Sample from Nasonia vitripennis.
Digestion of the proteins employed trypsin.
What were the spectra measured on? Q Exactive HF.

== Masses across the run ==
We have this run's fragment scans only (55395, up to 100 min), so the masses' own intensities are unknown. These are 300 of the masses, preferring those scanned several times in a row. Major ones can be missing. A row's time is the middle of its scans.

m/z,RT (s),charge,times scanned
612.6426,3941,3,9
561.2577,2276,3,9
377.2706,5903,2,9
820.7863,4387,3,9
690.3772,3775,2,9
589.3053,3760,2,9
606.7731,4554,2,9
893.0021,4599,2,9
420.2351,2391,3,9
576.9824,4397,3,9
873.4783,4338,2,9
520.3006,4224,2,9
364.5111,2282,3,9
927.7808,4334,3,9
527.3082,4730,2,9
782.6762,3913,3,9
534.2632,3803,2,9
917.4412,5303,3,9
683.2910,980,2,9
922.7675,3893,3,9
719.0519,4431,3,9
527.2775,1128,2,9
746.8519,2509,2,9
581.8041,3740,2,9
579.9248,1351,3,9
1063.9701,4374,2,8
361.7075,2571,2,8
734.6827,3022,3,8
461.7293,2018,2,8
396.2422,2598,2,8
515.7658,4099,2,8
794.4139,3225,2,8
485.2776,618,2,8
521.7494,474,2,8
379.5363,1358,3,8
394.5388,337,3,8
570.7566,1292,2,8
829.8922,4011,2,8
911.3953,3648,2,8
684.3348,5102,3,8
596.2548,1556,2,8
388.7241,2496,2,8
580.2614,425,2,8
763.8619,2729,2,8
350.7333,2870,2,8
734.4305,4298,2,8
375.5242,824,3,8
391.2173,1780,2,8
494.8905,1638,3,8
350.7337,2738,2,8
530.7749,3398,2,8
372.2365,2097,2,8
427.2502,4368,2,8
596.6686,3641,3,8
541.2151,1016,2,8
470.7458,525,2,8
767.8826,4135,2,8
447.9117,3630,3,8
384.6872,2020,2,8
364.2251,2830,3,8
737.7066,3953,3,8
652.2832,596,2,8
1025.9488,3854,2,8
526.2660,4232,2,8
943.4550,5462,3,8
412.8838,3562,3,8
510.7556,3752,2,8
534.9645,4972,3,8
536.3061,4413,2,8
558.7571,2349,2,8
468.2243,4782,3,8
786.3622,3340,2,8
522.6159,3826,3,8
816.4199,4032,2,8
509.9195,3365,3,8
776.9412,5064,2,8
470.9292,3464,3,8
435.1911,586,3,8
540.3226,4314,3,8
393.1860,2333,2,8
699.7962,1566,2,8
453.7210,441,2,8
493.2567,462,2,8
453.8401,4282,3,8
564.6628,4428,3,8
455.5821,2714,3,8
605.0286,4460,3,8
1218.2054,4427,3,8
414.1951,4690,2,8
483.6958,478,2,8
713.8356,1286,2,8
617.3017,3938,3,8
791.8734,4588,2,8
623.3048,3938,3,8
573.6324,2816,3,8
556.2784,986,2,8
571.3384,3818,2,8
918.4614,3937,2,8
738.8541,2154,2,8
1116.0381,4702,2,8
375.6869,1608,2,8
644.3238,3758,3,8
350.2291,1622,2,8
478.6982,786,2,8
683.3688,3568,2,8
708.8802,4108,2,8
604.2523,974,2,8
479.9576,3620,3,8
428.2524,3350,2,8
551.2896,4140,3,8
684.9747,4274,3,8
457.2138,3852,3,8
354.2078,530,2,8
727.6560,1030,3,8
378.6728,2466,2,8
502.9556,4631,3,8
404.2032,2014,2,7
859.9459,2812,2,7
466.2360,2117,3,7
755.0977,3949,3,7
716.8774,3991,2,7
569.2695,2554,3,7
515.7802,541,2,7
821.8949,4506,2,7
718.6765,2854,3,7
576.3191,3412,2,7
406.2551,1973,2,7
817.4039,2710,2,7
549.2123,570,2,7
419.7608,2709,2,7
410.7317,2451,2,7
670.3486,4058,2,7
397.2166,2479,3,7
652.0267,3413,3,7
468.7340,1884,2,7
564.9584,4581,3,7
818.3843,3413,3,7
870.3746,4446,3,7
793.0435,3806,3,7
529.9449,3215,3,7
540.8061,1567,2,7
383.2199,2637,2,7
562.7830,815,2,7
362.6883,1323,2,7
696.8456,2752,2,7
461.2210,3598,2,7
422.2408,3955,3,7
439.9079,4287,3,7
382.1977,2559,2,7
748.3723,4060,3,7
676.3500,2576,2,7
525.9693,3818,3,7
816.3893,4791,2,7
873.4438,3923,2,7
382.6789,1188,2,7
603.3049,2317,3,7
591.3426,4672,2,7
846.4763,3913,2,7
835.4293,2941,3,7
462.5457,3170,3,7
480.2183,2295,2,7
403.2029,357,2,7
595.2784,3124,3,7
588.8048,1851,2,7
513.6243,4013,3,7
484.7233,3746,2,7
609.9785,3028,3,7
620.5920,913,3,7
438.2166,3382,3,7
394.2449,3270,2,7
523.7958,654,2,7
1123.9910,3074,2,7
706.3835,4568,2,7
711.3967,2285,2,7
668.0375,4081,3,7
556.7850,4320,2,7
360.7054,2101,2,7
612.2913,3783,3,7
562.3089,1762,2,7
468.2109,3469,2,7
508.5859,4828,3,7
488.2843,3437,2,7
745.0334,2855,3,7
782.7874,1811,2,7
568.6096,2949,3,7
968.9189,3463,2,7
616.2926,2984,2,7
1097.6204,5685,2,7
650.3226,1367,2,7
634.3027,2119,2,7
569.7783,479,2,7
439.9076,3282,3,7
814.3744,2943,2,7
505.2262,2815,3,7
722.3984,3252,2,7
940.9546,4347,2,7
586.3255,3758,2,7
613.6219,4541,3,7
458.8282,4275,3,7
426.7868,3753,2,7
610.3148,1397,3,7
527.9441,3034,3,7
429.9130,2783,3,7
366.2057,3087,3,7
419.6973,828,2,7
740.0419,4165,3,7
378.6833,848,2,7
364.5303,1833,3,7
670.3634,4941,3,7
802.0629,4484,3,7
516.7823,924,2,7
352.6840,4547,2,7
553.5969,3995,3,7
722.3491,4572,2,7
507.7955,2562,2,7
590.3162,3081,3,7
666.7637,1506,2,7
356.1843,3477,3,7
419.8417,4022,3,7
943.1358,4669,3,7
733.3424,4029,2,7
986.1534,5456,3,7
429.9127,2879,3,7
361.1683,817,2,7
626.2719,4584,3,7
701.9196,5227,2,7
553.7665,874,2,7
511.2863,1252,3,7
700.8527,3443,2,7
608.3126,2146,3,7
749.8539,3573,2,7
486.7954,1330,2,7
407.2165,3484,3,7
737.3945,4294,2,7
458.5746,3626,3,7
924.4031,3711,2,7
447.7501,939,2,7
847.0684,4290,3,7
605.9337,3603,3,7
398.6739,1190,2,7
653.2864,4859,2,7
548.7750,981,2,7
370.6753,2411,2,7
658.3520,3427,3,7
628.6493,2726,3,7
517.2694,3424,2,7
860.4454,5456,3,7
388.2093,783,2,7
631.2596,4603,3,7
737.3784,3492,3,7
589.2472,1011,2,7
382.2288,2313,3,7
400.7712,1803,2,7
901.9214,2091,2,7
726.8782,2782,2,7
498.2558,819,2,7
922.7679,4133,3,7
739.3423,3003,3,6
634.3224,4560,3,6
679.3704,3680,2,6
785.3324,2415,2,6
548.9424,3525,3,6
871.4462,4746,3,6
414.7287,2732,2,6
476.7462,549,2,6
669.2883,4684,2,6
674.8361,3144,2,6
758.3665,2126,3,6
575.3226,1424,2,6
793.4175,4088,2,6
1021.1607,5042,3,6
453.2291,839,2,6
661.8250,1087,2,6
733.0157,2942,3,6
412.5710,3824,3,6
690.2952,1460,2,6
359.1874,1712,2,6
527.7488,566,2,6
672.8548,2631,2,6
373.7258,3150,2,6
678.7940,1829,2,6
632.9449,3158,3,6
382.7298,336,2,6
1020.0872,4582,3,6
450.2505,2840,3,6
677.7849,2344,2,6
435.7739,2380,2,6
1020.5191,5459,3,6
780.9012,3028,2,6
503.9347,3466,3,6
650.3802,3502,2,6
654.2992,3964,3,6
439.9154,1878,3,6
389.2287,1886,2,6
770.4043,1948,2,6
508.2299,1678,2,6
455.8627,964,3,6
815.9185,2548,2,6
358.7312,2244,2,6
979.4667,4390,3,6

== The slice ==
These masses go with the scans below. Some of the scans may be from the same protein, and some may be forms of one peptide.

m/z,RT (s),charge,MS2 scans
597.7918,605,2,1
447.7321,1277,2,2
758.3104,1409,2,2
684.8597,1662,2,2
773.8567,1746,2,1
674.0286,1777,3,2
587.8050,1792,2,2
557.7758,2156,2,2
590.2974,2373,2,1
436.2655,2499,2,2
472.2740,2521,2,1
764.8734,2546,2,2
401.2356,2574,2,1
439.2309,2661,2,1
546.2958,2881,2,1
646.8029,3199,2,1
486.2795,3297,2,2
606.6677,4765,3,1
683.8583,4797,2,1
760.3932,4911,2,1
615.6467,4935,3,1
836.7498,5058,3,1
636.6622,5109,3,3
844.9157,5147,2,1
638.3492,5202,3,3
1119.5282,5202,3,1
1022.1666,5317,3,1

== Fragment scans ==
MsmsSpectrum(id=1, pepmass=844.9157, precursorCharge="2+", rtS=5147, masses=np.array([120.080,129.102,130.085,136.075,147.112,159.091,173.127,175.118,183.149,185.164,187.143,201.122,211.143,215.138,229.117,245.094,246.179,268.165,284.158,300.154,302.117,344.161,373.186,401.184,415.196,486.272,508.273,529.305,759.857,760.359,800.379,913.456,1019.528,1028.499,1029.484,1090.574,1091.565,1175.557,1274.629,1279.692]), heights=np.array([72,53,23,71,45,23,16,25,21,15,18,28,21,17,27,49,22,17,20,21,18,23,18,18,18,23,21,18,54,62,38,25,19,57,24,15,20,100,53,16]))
Peak identities: {"147.112": "y1 +K", "246.179": "y2 +V", "508.273": "y4 +DF", "800.379": "y6 +YE", "913.456": "y7 +I", "1028.499": "y8 +D", "1175.557": "y9 +F", "1274.629": "y10 +V", "759.857": "y12^2+ +PM[+15.9949]", "268.165": "b3 +LGP", "415.196": "b4 +M[+15.9949]", "129.102": "y1-H2O", "130.085": "y1-NH3", "201.122": "internal DI-CO", "229.117": "internal DI", "245.094": "internal PM[+15.9949]", "302.117": "internal GPM[+15.9949]", "344.161": "internal PM[+15.9949]V", "401.184": "internal GPM[+15.9949]V", "120.080": "immonium F", "136.075": "immonium Y", "760.359": "y12^2+ 13C"}
Likeliest peptide: LGPM[+15.9949]VFDIYEDFVK (prob. 0.99)

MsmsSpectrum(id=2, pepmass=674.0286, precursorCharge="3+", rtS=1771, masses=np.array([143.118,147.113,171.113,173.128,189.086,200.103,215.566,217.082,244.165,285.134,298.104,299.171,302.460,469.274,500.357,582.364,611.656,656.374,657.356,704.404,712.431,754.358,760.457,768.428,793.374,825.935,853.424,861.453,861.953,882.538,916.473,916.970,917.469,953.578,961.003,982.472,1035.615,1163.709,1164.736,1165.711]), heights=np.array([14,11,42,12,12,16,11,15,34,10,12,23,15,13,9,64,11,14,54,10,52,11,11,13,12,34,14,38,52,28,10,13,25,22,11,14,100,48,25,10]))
Peak identities: {"147.113": "y1 +K", "244.165": "y2 +P", "500.357": "y4 +KK", "712.431": "y6 +PD", "882.538": "y8 +GL", "953.578": "y9 +A", "1163.709": "y11 +PI", "582.364": "y11^2+", "768.428": "y14^2+ +ENE", "825.935": "y15^2+ +D", "861.453": "y16^2+ +A", "961.003": "y18^2+ +AQ", "171.113": "b2 +VA", "299.171": "b3 +Q", "916.473": "y17-H2O^2+", "916.970": "y17-NH3^2+", "143.118": "a2", "200.103": "internal AQ", "469.274": "internal PDKK", "861.953": "y16^2+ 13C", "917.469": "y17-NH3^2+ 13C"}
Likeliest peptide: VAQADENEPIAGLPDKKPK (prob. 0.99)

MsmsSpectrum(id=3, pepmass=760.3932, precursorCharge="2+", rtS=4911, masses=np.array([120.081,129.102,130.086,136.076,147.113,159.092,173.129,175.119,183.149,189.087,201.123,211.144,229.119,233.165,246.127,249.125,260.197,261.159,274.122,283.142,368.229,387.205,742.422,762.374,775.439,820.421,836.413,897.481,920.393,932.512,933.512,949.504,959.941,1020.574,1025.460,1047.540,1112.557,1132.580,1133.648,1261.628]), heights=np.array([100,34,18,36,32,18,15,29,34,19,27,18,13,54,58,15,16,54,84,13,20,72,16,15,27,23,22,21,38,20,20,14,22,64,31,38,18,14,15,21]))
Peak identities: {"147.113": "y1 +K", "260.197": "y2 +L", "932.512": "y8", "1047.540": "y9 +D", "189.087": "b2 +ST", "129.102": "y1-H2O", "130.086": "y1-NH3", "933.512": "y8 13C"}
Likeliest peptide: STGNLDEELAMVLK (prob. 0.90)

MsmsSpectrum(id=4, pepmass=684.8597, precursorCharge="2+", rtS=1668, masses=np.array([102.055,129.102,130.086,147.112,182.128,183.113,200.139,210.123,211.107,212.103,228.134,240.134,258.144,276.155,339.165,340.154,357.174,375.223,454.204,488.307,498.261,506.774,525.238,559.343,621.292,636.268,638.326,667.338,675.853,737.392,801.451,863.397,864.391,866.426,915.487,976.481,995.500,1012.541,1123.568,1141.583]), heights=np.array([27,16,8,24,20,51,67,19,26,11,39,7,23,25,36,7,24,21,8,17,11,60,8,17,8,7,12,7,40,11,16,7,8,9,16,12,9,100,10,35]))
Peak identities: {"147.112": "y1 +K", "276.155": "y2 +E", "375.223": "y3 +V", "488.307": "y4 +L", "559.343": "y5 +A", "801.451": "y7 +NQ", "915.487": "y8 +N", "1012.541": "y9 +P", "506.774": "y9^2+", "1141.583": "y10 +E", "228.134": "b2 +QV", "357.174": "b3 +E", "129.102": "y1-H2O", "130.086": "y1-NH3", "258.144": "y2-H2O", "498.261": "y9-NH3^2+", "1123.568": "y10-H2O", "210.123": "b2-H2O", "211.107": "b2-NH3", "339.165": "b3-H2O", "863.397": "b8-H2O", "864.391": "b8-NH3", "976.481": "b9-H2O", "200.139": "a2", "675.853": "precursor-H2O^2+", "212.103": "internal PN", "454.204": "internal PNNQ", "525.238": "internal PNNQA", "638.326": "internal PNNQAL", "102.055": "immonium E"}
Likeliest peptide: QVEPNNQALVEK (prob. 0.99)

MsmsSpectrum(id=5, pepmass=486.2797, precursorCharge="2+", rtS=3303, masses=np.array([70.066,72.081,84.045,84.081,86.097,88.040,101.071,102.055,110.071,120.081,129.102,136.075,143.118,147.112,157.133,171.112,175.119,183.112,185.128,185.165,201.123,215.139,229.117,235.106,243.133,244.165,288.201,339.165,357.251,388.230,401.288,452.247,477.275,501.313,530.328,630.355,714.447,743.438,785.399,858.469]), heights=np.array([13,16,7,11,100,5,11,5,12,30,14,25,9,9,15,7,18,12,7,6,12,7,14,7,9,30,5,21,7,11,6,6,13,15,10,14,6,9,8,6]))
Peak identities: {"175.119": "y1 +R", "388.230": "y4 +AAA", "501.313": "y5 +I", "630.355": "y6 +E", "743.438": "y7 +L", "858.469": "y8 +D", "229.117": "b2 +ID", "201.123": "a2", "477.275": "precursor-H2O^2+", "84.045": "immonium E-H2O", "86.097": "immonium L/I", "88.040": "immonium D", "102.055": "immonium E"}
Likeliest peptide: IDLEIAAAR (prob. 0.99)

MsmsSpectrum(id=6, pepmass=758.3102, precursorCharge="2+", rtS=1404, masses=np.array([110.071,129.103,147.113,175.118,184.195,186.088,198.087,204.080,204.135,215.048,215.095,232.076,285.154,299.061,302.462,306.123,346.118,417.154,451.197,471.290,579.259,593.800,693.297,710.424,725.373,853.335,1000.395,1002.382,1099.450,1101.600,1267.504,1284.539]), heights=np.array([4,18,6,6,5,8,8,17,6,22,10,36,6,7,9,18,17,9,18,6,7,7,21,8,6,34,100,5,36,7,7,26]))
Peak identities: {"147.113": "y1 +K", "204.135": "y2 +G", "451.197": "y4 +C[+57.0215]S", "579.259": "y5 +Q", "693.297": "y6 +N", "853.335": "y7 +C[+57.0215]", "1000.395": "y8 +F", "1099.450": "y9 +V", "1284.539": "y11 +GQ", "232.076": "b2 +AC[+57.0215]", "417.154": "b4 +GQ", "129.103": "y1-H2O", "1267.504": "y11-NH3", "204.080": "a2", "186.088": "internal GQ", "285.154": "internal GQV", "346.118": "internal C[+57.0215]GQ"}
Likeliest peptide: AC[+57.0215]GQVFC[+57.0215]NQC[+57.0215]SGK (prob. 0.99)

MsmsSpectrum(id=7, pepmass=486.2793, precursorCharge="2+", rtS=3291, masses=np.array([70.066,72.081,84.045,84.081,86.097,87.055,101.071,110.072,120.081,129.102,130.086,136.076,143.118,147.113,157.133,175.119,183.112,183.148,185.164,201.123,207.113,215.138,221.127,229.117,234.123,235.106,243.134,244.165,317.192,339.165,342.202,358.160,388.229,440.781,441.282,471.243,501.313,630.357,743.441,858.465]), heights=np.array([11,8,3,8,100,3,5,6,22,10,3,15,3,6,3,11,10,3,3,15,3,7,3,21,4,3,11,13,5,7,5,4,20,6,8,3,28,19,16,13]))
The same precursor as scan 5 and at about the same time. Shared peaks include scan 5's b2, y1, y4, y5, y6, y7 and y8.
Peak identities: {"175.119": "y1 +R", "317.192": "y3 +AA", "388.229": "y4 +A", "501.313": "y5 +I", "630.357": "y6 +E", "743.441": "y7 +L", "858.465": "y8 +D", "229.117": "b2 +ID", "342.202": "b3 +L", "471.243": "b4 +E", "201.123": "a2", "215.138": "internal LE-CO", "243.134": "internal LE", "358.160": "internal DLE", "84.045": "immonium E-H2O", "86.097": "immonium L/I"}
Likeliest peptide: IDLEIAAAR (prob. 0.99)

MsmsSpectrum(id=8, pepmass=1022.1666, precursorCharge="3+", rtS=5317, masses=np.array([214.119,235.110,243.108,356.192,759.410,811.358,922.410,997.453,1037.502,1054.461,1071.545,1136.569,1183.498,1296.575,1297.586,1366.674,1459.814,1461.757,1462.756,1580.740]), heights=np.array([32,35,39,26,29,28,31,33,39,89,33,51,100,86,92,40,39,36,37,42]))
Peak identities: no ion series assigned
Likeliest peptide: no reliable match

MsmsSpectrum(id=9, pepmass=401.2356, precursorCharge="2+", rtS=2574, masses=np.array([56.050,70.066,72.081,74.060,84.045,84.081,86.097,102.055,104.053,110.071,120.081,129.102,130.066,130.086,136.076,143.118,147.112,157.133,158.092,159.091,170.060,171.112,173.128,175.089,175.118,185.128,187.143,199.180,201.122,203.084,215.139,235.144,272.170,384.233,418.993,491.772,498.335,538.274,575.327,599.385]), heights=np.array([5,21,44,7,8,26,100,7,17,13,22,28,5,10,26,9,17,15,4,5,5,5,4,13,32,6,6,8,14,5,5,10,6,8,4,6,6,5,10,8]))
Peak identities: {"175.118": "y1 +R", "272.170": "y2 +P", "498.335": "y4 +LI", "599.385": "y5 +T", "203.084": "b2 +MA", "158.092": "y1-NH3", "175.089": "a2", "70.066": "immonium P", "74.060": "immonium T", "86.097": "immonium L/I", "104.053": "immonium M"}
Likeliest peptide: MATLIPR (prob. 0.95)

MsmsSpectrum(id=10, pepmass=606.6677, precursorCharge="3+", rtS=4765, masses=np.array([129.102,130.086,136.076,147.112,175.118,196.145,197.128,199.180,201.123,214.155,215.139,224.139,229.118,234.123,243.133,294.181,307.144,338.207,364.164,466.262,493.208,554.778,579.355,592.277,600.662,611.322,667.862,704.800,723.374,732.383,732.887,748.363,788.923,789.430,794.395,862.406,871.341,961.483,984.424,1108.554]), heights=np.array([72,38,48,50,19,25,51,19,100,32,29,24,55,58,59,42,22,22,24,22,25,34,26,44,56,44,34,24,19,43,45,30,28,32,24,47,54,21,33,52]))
Peak identities: {"147.112": "y1 +K", "294.181": "y2 +F", "794.395": "y6", "1108.554": "y9 +GEK", "554.778": "y9^2+", "611.322": "y10^2+ +I", "667.862": "y11^2+ +L", "732.383": "y12^2+ +E", "788.923": "y13^2+ +I", "129.102": "y1-H2O", "130.086": "y1-NH3", "723.374": "y12-H2O^2+", "224.139": "b2-H2O", "338.207": "b3-NH3", "466.262": "b4-H2O", "579.355": "b5-H2O", "214.155": "a2", "600.662": "precursor-H2O^3+", "732.887": "y12^2+ 13C", "789.430": "y13^2+ 13C"}
Likeliest peptide: QLIELIGEKEEEIFK (prob. 0.99)
Likely co-fragmented peptide: LDVGTAAQVVNGVVEGC[+57.0215]K, 3+, precursor 605.98. Ions: b2 229.118, y2 307.144, y3 364.164, y4 493.208, y5 592.277, y7 748.363, y8 862.406

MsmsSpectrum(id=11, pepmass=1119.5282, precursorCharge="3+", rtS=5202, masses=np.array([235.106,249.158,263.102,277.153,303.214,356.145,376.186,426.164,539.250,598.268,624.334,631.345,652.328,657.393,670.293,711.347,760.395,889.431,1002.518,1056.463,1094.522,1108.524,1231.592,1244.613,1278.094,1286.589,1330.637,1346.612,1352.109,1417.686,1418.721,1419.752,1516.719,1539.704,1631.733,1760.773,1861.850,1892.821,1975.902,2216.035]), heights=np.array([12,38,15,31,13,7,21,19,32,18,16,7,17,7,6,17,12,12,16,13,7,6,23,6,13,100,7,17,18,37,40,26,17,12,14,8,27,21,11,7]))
Peak identities: {"303.214": "y2 +KR", "631.345": "y6", "760.395": "y7 +E", "889.431": "y8 +E", "1002.518": "y9 +L", "1231.592": "y11 +ND", "1346.612": "y12 +D", "1516.719": "y14 +VA", "1631.733": "y15 +D", "1760.773": "y16 +E", "1861.850": "y17 +T", "1286.589": "y23^2+", "1352.109": "y24^2+ +M", "1539.704": "y27^2+ +FDL", "277.153": "b2 +LY", "539.250": "b4 +FD", "652.328": "b5 +L", "1278.094": "y23-NH3^2+", "249.158": "a2", "624.334": "a5", "235.106": "internal FD-CO", "263.102": "internal FD", "356.145": "internal PEE", "376.186": "internal FDL", "426.164": "internal YFD", "598.268": "internal PEELE"}
Likeliest peptide: LYFDLMPEELEITEDVADNDLEEGAAEKR with an M+2 precursor (prob. 0.99)

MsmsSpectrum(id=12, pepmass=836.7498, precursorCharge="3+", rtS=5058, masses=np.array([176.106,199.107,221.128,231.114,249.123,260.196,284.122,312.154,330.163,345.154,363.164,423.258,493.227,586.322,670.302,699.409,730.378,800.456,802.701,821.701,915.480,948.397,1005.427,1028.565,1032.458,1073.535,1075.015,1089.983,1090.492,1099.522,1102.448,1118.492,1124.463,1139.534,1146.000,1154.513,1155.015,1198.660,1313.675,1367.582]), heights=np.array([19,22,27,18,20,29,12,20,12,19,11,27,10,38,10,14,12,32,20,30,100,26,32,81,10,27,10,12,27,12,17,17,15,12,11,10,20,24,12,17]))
Peak identities: {"260.196": "y2 +LK", "423.258": "y3 +Y", "586.322": "y4 +Y", "699.409": "y5 +I", "800.456": "y6 +T", "915.480": "y7 +D", "1028.565": "y8 +L", "1198.660": "y10 +GL", "1313.675": "y11 +D", "1073.535": "y18^2+", "249.123": "b2 +FT", "363.164": "b3 +N", "1032.458": "b9", "1367.582": "b12 +YDG", "730.378": "y12-NH3^2+", "231.114": "b2-H2O", "345.154": "b3-H2O", "221.128": "a2", "312.154": "internal PVD", "330.163": "internal LDT", "493.227": "internal DTIY", "670.302": "internal PVDKDD"}
Likeliest peptide: FTNPVDKDDYDGLLDTIYYLK (prob. 0.90)

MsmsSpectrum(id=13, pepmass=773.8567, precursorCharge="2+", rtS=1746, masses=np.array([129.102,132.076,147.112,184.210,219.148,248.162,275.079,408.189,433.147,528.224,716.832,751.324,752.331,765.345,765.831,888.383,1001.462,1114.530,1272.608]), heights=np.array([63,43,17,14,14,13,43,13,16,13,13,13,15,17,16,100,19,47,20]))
Peak identities: {"147.112": "y1 +K", "248.162": "y2 +T", "408.189": "y3 +C[+57.0215]", "751.324": "y6 +DEV", "888.383": "y7 +H", "1001.462": "y8 +I", "1272.608": "y11 +GTL", "716.832": "y12^2+ +C[+57.0215]", "275.079": "b2 +NC[+57.0215]", "433.147": "b4 +GT", "129.102": "y1-H2O", "528.224": "b5-H2O", "765.345": "precursor-NH3^2+"}
Likeliest peptide: NC[+57.0215]GTLIHDEVC[+57.0215]TK (prob. 0.99)

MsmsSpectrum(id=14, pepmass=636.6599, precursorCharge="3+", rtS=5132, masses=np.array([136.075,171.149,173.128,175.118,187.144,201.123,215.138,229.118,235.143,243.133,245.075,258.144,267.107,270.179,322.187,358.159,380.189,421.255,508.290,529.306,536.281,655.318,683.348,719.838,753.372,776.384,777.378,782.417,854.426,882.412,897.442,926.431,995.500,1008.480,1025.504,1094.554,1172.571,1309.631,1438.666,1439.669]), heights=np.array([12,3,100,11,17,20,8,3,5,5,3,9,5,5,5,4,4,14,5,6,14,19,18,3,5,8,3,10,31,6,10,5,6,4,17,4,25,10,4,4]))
Peak identities: {"175.118": "y1 +R", "322.187": "y2 +F", "421.255": "y3 +V", "536.281": "y4 +D", "683.348": "y5 +F", "782.417": "y6 +V", "897.442": "y7 +D", "1025.504": "y8 +Q", "1172.571": "y9 +F", "1309.631": "y10 +H", "655.318": "y10^2+", "1438.666": "y11 +E", "719.838": "y11^2+", "776.384": "y12^2+ +I", "854.426": "y14^2+ +GV", "201.123": "b2 +SI", "258.144": "b3 +G", "1008.480": "y8-NH3", "173.128": "a2", "215.138": "internal IE-CO", "243.133": "internal IE", "267.107": "internal EH", "270.179": "internal IGV", "380.189": "internal IEH", "1439.669": "y11 13C"}
Likeliest peptide: SIGVIEHFQDVFDVFR (prob. 0.99)

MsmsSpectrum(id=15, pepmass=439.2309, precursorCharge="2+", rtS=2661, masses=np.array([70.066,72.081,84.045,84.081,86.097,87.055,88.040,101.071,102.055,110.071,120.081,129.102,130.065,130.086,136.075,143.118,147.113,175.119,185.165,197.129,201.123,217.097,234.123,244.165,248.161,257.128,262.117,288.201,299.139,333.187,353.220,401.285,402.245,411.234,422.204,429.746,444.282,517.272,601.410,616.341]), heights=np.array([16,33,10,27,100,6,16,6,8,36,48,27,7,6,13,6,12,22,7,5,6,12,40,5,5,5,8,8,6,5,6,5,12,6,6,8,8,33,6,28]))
Peak identities: {"175.119": "y1 +R", "288.201": "y2 +L", "402.245": "y3 +N", "517.272": "y4 +D", "616.341": "y5 +V", "262.117": "b2 +NF", "87.055": "a1", "234.123": "a2", "72.081": "immonium V", "86.097": "immonium L/I", "88.040": "immonium D", "120.081": "immonium F"}
Likeliest peptide: NFVDNLR (prob. 0.99)

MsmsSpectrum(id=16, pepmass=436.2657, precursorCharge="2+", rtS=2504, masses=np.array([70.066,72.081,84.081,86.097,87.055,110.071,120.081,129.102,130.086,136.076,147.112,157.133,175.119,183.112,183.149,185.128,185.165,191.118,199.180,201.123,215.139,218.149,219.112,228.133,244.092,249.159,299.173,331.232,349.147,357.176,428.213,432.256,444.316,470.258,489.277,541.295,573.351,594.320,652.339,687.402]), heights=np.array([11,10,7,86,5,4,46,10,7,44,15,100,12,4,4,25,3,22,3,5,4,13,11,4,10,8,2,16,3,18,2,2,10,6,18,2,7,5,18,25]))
Peak identities: {"147.112": "y1 +K", "218.149": "y2 +A", "331.232": "y3 +L", "444.316": "y4 +I", "687.402": "y6 +NE", "185.128": "b2 +AL", "299.173": "b3 +N", "428.213": "b4 +E", "541.295": "b5 +I", "129.102": "y1-H2O", "130.086": "y1-NH3", "201.123": "y2-NH3", "157.133": "a2", "228.133": "internal LN", "244.092": "internal NE", "357.176": "internal LNE", "470.258": "internal LNEI", "84.081": "immonium K-NH3", "86.097": "immonium L/I", "87.055": "immonium N"}
Likeliest peptide: ALNEILAK (prob. 0.99)

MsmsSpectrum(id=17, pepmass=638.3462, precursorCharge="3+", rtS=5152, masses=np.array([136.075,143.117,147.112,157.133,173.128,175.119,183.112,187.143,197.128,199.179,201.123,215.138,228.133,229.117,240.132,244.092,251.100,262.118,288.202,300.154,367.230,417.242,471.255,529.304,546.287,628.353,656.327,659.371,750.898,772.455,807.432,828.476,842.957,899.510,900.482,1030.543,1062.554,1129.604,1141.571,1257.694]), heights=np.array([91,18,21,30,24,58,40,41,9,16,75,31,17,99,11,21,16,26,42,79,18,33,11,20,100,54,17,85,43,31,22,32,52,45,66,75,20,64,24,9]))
Peak identities: {"175.119": "y1 +R", "288.202": "y2 +L", "417.242": "y3 +E", "546.287": "y4 +E", "659.371": "y5 +L", "772.455": "y6 +L", "1030.543": "y8 +EE", "1129.604": "y9 +V", "1257.694": "y10 +K", "750.898": "y12^2+ +NE", "807.432": "y13^2+ +I", "842.957": "y14^2+ +A", "900.482": "y15^2+ +D", "229.117": "b2 +LD", "300.154": "b3 +A", "656.327": "b6 +INE", "1141.571": "b10", "201.123": "a2", "228.133": "internal IN", "244.092": "internal NE", "471.255": "internal NEKV"}
Likeliest peptide: LDAINEKVEELLEELR (prob. 0.99)

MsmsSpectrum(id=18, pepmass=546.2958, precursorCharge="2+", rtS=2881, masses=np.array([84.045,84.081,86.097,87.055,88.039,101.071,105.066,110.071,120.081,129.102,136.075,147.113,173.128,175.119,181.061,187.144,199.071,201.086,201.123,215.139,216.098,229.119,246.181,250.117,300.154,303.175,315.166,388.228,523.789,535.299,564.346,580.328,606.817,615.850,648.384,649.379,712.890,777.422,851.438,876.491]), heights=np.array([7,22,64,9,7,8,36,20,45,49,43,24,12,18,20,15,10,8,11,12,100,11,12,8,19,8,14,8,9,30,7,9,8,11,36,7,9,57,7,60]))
Peak identities: {"175.119": "y1 +R", "388.228": "y3 +VN", "535.299": "y4 +F", "648.384": "y5 +I", "777.422": "y6 +E", "876.491": "y7 +V", "216.098": "b2 +SQ", "315.166": "b3 +V", "199.071": "b2-NH3", "201.123": "internal VE-CO", "229.119": "internal VE", "84.045": "immonium E-H2O", "86.097": "immonium L/I", "87.055": "immonium N", "101.071": "immonium Q", "120.081": "immonium F"}
Likeliest peptide: SQVEIFVNR (prob. 0.99)

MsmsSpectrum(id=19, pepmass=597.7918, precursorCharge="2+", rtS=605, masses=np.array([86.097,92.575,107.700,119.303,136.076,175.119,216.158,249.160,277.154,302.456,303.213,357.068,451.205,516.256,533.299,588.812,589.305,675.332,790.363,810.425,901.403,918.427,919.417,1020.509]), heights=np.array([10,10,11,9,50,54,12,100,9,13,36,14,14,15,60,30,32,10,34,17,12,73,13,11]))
Peak identities: {"175.119": "y1 +R", "303.213": "y2 +K", "675.332": "y5 +QED", "790.363": "y6 +D", "918.427": "y7 +Q", "516.256": "y8^2+ +I", "277.154": "b2 +YI", "901.403": "y7-NH3", "451.205": "y7-NH3^2+", "249.160": "a2", "86.097": "immonium L/I", "136.076": "immonium Y"}
Likeliest peptide: YIQDQEDKR (prob. 0.99)

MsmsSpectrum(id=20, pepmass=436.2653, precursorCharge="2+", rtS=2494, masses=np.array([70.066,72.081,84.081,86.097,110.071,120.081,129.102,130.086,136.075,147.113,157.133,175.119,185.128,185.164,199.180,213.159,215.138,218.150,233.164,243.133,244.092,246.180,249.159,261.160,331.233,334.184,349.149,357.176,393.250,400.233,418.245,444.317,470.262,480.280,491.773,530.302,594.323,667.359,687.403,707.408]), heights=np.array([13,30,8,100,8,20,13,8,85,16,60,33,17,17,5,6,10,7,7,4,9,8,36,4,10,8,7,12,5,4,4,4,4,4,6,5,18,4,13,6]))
The same precursor as scan 16 and at about the same time. Recurring here: scan 16's b2, y1, y2, y3, y4 and y6.
Peak identities: {"147.113": "y1 +K", "218.150": "y2 +A", "331.233": "y3 +L", "444.317": "y4 +I", "687.403": "y6 +NE", "185.128": "b2 +AL", "129.102": "y1-H2O", "130.086": "y1-NH3", "707.408": "b7-H2O", "157.133": "a2", "357.176": "internal LNE", "470.262": "internal LNEI", "84.081": "immonium K-NH3", "86.097": "immonium L/I"}
Likeliest peptide: ALNEILAK (prob. 0.99)

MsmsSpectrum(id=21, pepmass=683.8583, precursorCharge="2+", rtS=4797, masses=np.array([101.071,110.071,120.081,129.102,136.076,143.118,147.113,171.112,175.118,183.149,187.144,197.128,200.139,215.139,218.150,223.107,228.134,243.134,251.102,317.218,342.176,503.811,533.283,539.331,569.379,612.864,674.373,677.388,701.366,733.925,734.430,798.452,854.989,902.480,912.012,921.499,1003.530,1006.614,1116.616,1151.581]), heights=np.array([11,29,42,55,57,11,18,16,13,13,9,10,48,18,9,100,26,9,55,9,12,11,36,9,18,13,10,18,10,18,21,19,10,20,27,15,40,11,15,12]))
Peak identities: {"147.113": "y1 +K", "218.150": "y2 +A", "317.218": "y3 +V", "674.373": "y6 +DEI", "902.480": "y8 +DI", "1003.530": "y9 +T", "1116.616": "y10 +L", "251.102": "b2 +SY", "129.102": "y1-H2O", "200.139": "y2-H2O", "223.107": "a2", "136.076": "immonium Y"}
Likeliest peptide: SYLTDIDEIVAK (prob. 0.99)

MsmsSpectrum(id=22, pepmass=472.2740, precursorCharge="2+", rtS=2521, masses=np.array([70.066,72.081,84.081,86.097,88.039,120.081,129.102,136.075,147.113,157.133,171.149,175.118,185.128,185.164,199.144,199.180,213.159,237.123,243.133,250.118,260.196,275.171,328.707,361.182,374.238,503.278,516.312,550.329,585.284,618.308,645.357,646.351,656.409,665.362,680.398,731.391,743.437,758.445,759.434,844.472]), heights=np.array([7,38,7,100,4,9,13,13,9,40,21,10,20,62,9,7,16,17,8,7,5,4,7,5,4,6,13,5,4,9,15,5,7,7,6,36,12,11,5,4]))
Peak identities: {"147.113": "y1 +K", "260.196": "y2 +L", "374.238": "y3 +N", "503.278": "y4 +E", "618.308": "y5 +D", "731.391": "y6 +L", "844.472": "y7 +I", "213.159": "b2 +VI", "129.102": "y1-H2O", "185.164": "a2", "72.081": "immonium V", "84.081": "immonium K-NH3", "86.097": "immonium L/I", "88.039": "immonium D"}
Likeliest peptide: VILDENLK (prob. 0.90)

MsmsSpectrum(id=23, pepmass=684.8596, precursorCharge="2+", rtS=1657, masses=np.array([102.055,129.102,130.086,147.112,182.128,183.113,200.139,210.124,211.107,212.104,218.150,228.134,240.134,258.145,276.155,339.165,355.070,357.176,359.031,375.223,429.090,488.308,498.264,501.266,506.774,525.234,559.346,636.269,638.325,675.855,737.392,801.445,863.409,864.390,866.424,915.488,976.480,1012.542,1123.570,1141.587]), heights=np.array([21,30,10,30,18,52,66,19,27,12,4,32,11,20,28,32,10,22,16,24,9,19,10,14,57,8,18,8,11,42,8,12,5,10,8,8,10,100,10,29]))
The same precursor as scan 4 and at about the same time. Recurring here: that scan's y3, y4, y5, y7, y8, y9, y9^2+ and y10.
Peak identities: {"147.112": "y1 +K", "276.155": "y2 +E", "375.223": "y3 +V", "488.308": "y4 +L", "559.346": "y5 +A", "801.445": "y7 +NQ", "915.488": "y8 +N", "1012.542": "y9 +P", "506.774": "y9^2+", "1141.587": "y10 +E", "228.134": "b2 +QV", "357.176": "b3 +E", "129.102": "y1-H2O", "130.086": "y1-NH3", "258.145": "y2-H2O", "498.264": "y9-NH3^2+", "1123.570": "y10-H2O", "210.124": "b2-H2O", "211.107": "b2-NH3", "339.165": "b3-H2O", "864.390": "b8-NH3", "976.480": "b9-H2O", "200.139": "a2", "675.855": "precursor-H2O^2+", "212.104": "internal PN", "638.325": "internal PNNQAL", "102.055": "immonium E"}
Likeliest peptide: QVEPNNQALVEK (prob. 0.99)

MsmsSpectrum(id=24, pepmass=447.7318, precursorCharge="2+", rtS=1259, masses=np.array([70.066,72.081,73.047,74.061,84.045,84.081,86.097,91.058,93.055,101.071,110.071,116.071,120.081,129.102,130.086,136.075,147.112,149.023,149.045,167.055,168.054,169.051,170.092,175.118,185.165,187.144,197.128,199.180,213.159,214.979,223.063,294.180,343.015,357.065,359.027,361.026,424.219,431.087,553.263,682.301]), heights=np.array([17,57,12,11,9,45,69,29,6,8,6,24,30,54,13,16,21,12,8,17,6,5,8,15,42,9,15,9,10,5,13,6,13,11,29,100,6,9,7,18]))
Peak identities: {"147.112": "y1 +K", "424.219": "y3 +NY", "553.263": "y4 +E", "682.301": "y5 +E", "213.159": "b2 +VL", "129.102": "y1-H2O", "130.086": "y1-NH3", "185.165": "a2", "72.081": "immonium V", "84.045": "immonium E-H2O", "84.081": "immonium K-NH3", "86.097": "immonium L/I", "136.075": "immonium Y"}
Likeliest peptide: VLEENYK (prob. 0.99)

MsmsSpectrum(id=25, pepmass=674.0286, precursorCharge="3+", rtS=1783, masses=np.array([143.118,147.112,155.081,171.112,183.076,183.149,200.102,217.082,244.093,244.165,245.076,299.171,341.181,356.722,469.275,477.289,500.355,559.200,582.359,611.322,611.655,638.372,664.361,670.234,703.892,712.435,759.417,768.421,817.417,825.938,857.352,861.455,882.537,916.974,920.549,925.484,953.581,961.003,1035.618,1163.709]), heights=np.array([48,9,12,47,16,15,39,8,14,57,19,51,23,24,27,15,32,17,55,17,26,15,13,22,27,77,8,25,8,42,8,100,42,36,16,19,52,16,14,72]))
Same precursor as scan 2 and at about the same time. The peaks in common include scan 2's y8, y9, y11, y11^2+, y14^2+, y15^2+, y16^2+ and y18^2+.
Peak identities: {"147.112": "y1 +K", "244.165": "y2 +P", "500.355": "y4 +KK", "712.435": "y6 +PD", "356.722": "y6^2+", "882.537": "y8 +GL", "953.581": "y9 +A", "477.289": "y9^2+", "1163.709": "y11 +PI", "582.359": "y11^2+", "768.421": "y14^2+ +ENE", "825.938": "y15^2+ +D", "861.455": "y16^2+ +A", "925.484": "y17^2+ +Q", "961.003": "y18^2+ +A", "171.112": "b2 +VA", "299.171": "b3 +Q", "857.352": "b8", "638.372": "y12-NH3^2+", "759.417": "y14-H2O^2+", "817.417": "y15-NH3^2+", "916.974": "y17-NH3^2+", "143.118": "a2", "200.102": "internal AQ", "217.082": "internal DE-CO", "244.093": "internal EN", "245.076": "internal DE", "341.181": "internal PDK", "469.275": "internal PDKK"}
Likeliest peptide: VAQADENEPIAGLPDKKPK (prob. 0.99)

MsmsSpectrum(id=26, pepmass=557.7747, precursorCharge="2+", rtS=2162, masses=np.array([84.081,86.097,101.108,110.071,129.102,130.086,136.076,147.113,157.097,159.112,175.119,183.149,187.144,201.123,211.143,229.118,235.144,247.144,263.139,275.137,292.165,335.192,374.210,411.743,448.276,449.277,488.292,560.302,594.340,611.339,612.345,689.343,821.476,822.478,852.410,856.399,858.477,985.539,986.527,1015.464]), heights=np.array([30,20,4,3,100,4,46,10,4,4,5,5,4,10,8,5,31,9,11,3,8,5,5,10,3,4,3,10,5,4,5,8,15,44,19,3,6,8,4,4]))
Peak identities: {"147.113": "y1 +K", "560.302": "y5", "689.343": "y6 +E", "852.410": "y7 +Y", "1015.464": "y8 +Y", "263.139": "b2 +VY", "129.102": "y1-H2O", "130.086": "y1-NH3", "235.144": "a2", "84.081": "immonium K-NH3", "86.097": "immonium L/I", "101.108": "immonium K", "136.076": "immonium Y"}
Likeliest peptide: VYYEGLQDK (prob. 0.99)
Likely co-fragmented peptide: KYPLYLSTK, 2+, precursor 556.82. Ions: b2 292.165, y3 335.192, y4 448.276, y5 611.339, y7 821.476

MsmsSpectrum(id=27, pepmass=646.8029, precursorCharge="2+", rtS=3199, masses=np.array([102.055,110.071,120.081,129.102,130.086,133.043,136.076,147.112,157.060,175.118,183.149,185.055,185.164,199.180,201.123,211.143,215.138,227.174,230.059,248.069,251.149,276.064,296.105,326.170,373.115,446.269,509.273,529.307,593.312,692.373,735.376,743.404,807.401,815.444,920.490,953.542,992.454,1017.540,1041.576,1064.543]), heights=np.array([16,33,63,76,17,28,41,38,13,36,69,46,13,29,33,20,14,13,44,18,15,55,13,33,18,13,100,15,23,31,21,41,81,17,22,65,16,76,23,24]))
Peak identities: {"175.118": "y1 +R", "446.269": "y4 +ASL", "593.312": "y5 +M[+15.9949]", "692.373": "y6 +V", "807.401": "y7 +D", "920.490": "y8 +I", "1017.540": "y9 +P", "509.273": "y9^2+", "276.064": "b2 +C[+57.0215]D", "373.115": "b3 +P", "529.307": "y5-CH4SO", "743.404": "y7-CH4SO", "953.542": "y9-CH4SO", "133.043": "a1", "248.069": "a2", "326.170": "internal DPI"}
Likeliest peptide: C[+57.0215]DPIDVM[+15.9949]ASLR (prob. 0.99)

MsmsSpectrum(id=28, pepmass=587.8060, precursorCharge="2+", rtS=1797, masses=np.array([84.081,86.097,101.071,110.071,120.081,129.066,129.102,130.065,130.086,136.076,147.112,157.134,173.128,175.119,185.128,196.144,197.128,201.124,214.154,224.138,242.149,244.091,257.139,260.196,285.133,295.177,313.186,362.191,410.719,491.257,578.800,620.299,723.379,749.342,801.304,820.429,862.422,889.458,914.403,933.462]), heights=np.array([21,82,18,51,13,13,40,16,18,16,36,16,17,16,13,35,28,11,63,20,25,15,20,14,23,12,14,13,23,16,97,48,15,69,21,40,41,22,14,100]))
Peak identities: {"175.119": "y1 +R", "491.257": "y4 +QTS", "620.299": "y5 +E", "749.342": "y6 +E", "862.422": "y7 +L", "933.462": "y8 +A", "242.149": "b2 +QI", "313.186": "b3 +A", "224.138": "b2-H2O", "295.177": "b3-H2O", "101.071": "a1", "214.154": "a2", "578.800": "precursor-H2O^2+", "157.134": "internal IA-CO", "185.128": "internal IA", "86.097": "immonium L/I"}
Likeliest peptide: QIALEEQTSR (prob. 0.99)

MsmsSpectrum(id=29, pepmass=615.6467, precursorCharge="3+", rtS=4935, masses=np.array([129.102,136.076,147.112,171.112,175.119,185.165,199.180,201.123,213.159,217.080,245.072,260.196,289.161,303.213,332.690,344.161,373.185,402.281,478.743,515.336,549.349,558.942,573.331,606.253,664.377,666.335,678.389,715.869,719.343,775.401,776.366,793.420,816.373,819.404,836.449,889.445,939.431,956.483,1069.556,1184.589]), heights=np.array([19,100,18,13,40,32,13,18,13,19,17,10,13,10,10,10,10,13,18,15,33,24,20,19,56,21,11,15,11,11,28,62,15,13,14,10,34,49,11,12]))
Relative to scan 1, this peptide measures about 156.10 Da heavier. Shifted by that mass: scan 1's y1 to 303.213 (y2 here), y2 to 402.281 (y3 here), y4 to 664.377 (y5 here), y6 to 956.483 (y7 here), y7 to 1069.556 (y8 here).
Peak identities: {"175.119": "y1 +R", "303.213": "y2 +K", "402.281": "y3 +V", "549.349": "y4 +F", "664.377": "y5 +D", "332.690": "y5^2+", "793.420": "y6 +E", "956.483": "y7 +Y", "478.743": "y7^2+", "1069.556": "y8 +I", "1184.589": "y9 +D", "666.335": "y10^2+ +F", "715.869": "y11^2+ +V", "558.942": "y13^3+ +PM[+15.9949]", "171.112": "b2 +LG", "776.366": "b7", "889.445": "b8 +I", "775.401": "y6-H2O", "344.161": "internal PM[+15.9949]V", "606.253": "internal PM[+15.9949]VFD", "719.343": "internal PM[+15.9949]VFDI", "136.076": "immonium Y"}
Likeliest peptide: LGPM[+15.9949]VFDIYEDFVKR (prob. 0.99)

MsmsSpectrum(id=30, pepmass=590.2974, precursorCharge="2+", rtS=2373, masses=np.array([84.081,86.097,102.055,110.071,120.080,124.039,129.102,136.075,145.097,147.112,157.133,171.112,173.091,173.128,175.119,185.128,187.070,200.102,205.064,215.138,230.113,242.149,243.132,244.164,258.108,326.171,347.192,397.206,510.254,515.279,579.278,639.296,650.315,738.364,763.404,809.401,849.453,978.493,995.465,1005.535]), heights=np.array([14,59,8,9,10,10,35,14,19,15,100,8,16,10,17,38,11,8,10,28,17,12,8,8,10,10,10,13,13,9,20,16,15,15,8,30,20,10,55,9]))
Peak identities: {"147.112": "y1 +K", "347.192": "y3 +AE", "510.254": "y4 +Y", "639.296": "y5 +E", "738.364": "y6 +V", "809.401": "y7 +A", "995.465": "y9 +GE", "185.128": "b2 +AL", "242.149": "b3 +G", "129.102": "y1-H2O", "157.133": "a2", "171.112": "internal LG", "187.070": "internal GE", "258.108": "internal GEA", "84.081": "immonium K-NH3", "86.097": "immonium L/I", "102.055": "immonium E", "136.075": "immonium Y"}
Likeliest peptide: ALGEAVEYAEK (prob. 0.99)

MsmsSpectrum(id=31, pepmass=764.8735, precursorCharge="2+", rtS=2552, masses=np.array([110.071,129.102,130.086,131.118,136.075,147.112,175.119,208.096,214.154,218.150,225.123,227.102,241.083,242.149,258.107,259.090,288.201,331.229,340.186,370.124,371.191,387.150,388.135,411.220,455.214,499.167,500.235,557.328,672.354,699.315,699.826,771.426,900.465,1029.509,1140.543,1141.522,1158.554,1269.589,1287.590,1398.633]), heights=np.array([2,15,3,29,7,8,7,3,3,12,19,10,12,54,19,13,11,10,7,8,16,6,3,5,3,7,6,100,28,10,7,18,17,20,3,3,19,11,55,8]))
Peak identities: {"147.112": "y1 +K", "218.150": "y2 +A", "331.229": "y3 +L", "557.328": "y5 +PE", "672.354": "y6 +D", "771.426": "y7 +V", "900.465": "y8 +E", "1029.509": "y9 +E", "1158.554": "y10 +E", "1287.590": "y11 +E", "242.149": "b2 +IQ", "371.191": "b3 +E", "500.235": "b4 +E", "129.102": "y1-H2O", "130.086": "y1-NH3", "1140.543": "y10-H2O", "1141.522": "y10-NH3", "1269.589": "y11-H2O", "1398.633": "y12-NH3", "225.123": "b2-NH3", "214.154": "a2", "227.102": "internal PE", "241.083": "internal EE-H2O", "258.107": "internal QE", "259.090": "internal EE", "340.186": "internal PEL", "370.124": "internal EEE-H2O", "387.150": "internal QEE", "388.135": "internal EEE", "411.220": "internal PELA", "455.214": "internal DPEL"}
Likeliest peptide: IQEEEEVDPELAK (prob. 0.99)

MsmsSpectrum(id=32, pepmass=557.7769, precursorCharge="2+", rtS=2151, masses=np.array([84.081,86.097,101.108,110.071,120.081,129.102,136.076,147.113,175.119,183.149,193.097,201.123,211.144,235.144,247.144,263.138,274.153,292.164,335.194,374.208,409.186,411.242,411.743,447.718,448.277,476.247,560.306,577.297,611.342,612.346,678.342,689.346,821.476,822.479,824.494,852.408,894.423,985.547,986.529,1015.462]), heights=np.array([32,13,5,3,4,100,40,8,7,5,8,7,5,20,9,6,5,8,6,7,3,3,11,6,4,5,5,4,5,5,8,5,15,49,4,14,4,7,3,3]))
The same precursor as scan 26 and at about the same time. Shared peaks include that scan's b2, y1, y5, y6, y7 and y8.
Peak identities: {"147.113": "y1 +K", "560.306": "y5", "689.346": "y6 +E", "852.408": "y7 +Y", "1015.462": "y8 +Y", "263.138": "b2 +VY", "129.102": "y1-H2O", "235.144": "a2", "84.081": "immonium K-NH3", "86.097": "immonium L/I", "101.108": "immonium K", "136.076": "immonium Y"}
Likeliest peptide: VYYEGLQDK (prob. 0.99)
Likely co-fragmented peptide: KYPLYLSTK, 2+, precursor 556.82. Ions: b2 292.164, y3 335.194, y4 448.277, y5 611.342, y7 821.476

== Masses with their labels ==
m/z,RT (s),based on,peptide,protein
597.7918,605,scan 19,YIQDQEDKR,Hepatocyte growth factor-regulated tyrosine kinase substrate (A0A7M7IKE6)
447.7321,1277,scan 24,VLEENYK,"Dynein beta chain, ciliary (A0A7M7H569)"
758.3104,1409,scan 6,AC[+57.0215]GQVFC[+57.0215]NQC[+57.0215]SGK,Hepatocyte growth factor-regulated tyrosine kinase substrate (A0A7M7IKE6)
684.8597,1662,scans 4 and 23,QVEPNNQALVEK,hydroxyacylglutathione hydrolase (A0A7M7G347)
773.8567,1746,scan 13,NC[+57.0215]GTLIHDEVC[+57.0215]TK,Hepatocyte growth factor-regulated tyrosine kinase substrate (A0A7M7IKE6)
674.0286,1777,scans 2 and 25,VAQADENEPIAGLPDKKPK,"Dynein beta chain, ciliary (A0A7M7H569)"
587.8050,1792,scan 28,QIALEEQTSR,Hepatocyte growth factor-regulated tyrosine kinase substrate (A0A7M7IKE6)
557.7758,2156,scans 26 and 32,VYYEGLQDK,Hepatocyte growth factor-regulated tyrosine kinase substrate (A0A7M7IKE6)
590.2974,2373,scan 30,ALGEAVEYAEK,"Dynein beta chain, ciliary (A0A7M7H569)"
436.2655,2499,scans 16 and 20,ALNEILAK,hydroxyacylglutathione hydrolase (A0A7M7G347)
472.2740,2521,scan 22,VILDENLK,"Dynein beta chain, ciliary (A0A7M7H569)"
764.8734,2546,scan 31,IQEEEEVDPELAK,Hepatocyte growth factor-regulated tyrosine kinase substrate (A0A7M7IKE6)
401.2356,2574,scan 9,MATLIPR,"Dynein beta chain, ciliary (A0A7M7H569)"
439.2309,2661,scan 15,NFVDNLR,Hepatocyte growth factor-regulated tyrosine kinase substrate (A0A7M7IKE6)
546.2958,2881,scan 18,SQVEIFVNR,Hepatocyte growth factor-regulated tyrosine kinase substrate (A0A7M7IKE6)
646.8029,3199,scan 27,C[+57.0215]DPIDVM[+15.9949]ASLR,hydroxyacylglutathione hydrolase (A0A7M7G347)
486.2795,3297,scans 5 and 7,IDLEIAAAR,"Dynein beta chain, ciliary (A0A7M7H569)"
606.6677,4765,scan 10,QLIELIGEKEEEIFK,"Dynein beta chain, ciliary (A0A7M7H569)"
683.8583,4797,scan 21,SYLTDIDEIVAK,"Dynein beta chain, ciliary (A0A7M7H569)"
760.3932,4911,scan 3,STGNLDEELAMVLK,"Dynein beta chain, ciliary (A0A7M7H569)"
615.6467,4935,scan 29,LGPM[+15.9949]VFDIYEDFVKR,"Dynein beta chain, ciliary (A0A7M7H569)"
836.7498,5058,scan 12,FTNPVDKDDYDGLLDTIYYLK,"Dynein beta chain, ciliary (A0A7M7H569)"
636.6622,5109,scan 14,SIGVIEHFQDVFDVFR,"Dynein beta chain, ciliary (A0A7M7H569)"
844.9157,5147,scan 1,LGPM[+15.9949]VFDIYEDFVK,"Dynein beta chain, ciliary (A0A7M7H569)"
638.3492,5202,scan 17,LDAINEKVEELLEELR,"Dynein beta chain, ciliary (A0A7M7H569)"
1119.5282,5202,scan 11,LYFDLMPEELEITEDVADNDLEEGAAEKR with an M+2 precursor,"Dynein beta chain, ciliary (A0A7M7H569)"
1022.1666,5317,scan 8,unknown,-

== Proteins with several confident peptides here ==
- Scans 1, 2, 3, 5, 7, 9, 10, 11, 12, 14, 17, 21, 22, 24, 25, 29 and 30: 15 peptides of Dynein beta chain, ciliary (A0A7M7H569). These scans cover residues 372-387, 450-464, 558-565, 625-639, 666-679, 839-874, 929-940, 1006-1021, 1048-1058, 1092-1110, 1189-1209 and 1314-1329 of its 4540 residues.
- Scans 4, 16, 20, 23 and 27: 3 peptides of hydroxyacylglutathione hydrolase (100118152, A0A7M7G347). These scans cover residues 200-207, 230-241 and 284-294 of its 302 residues.
- Scans 6, 13, 15, 18, 19, 26, 28, 31 and 32: 8 peptides of Hepatocyte growth factor-regulated tyrosine kinase substrate (A0A7M7IKE6). These scans cover residues 77-89, 187-199, 315-327, 338-347, 382-397 and 431-448 of its 885 residues.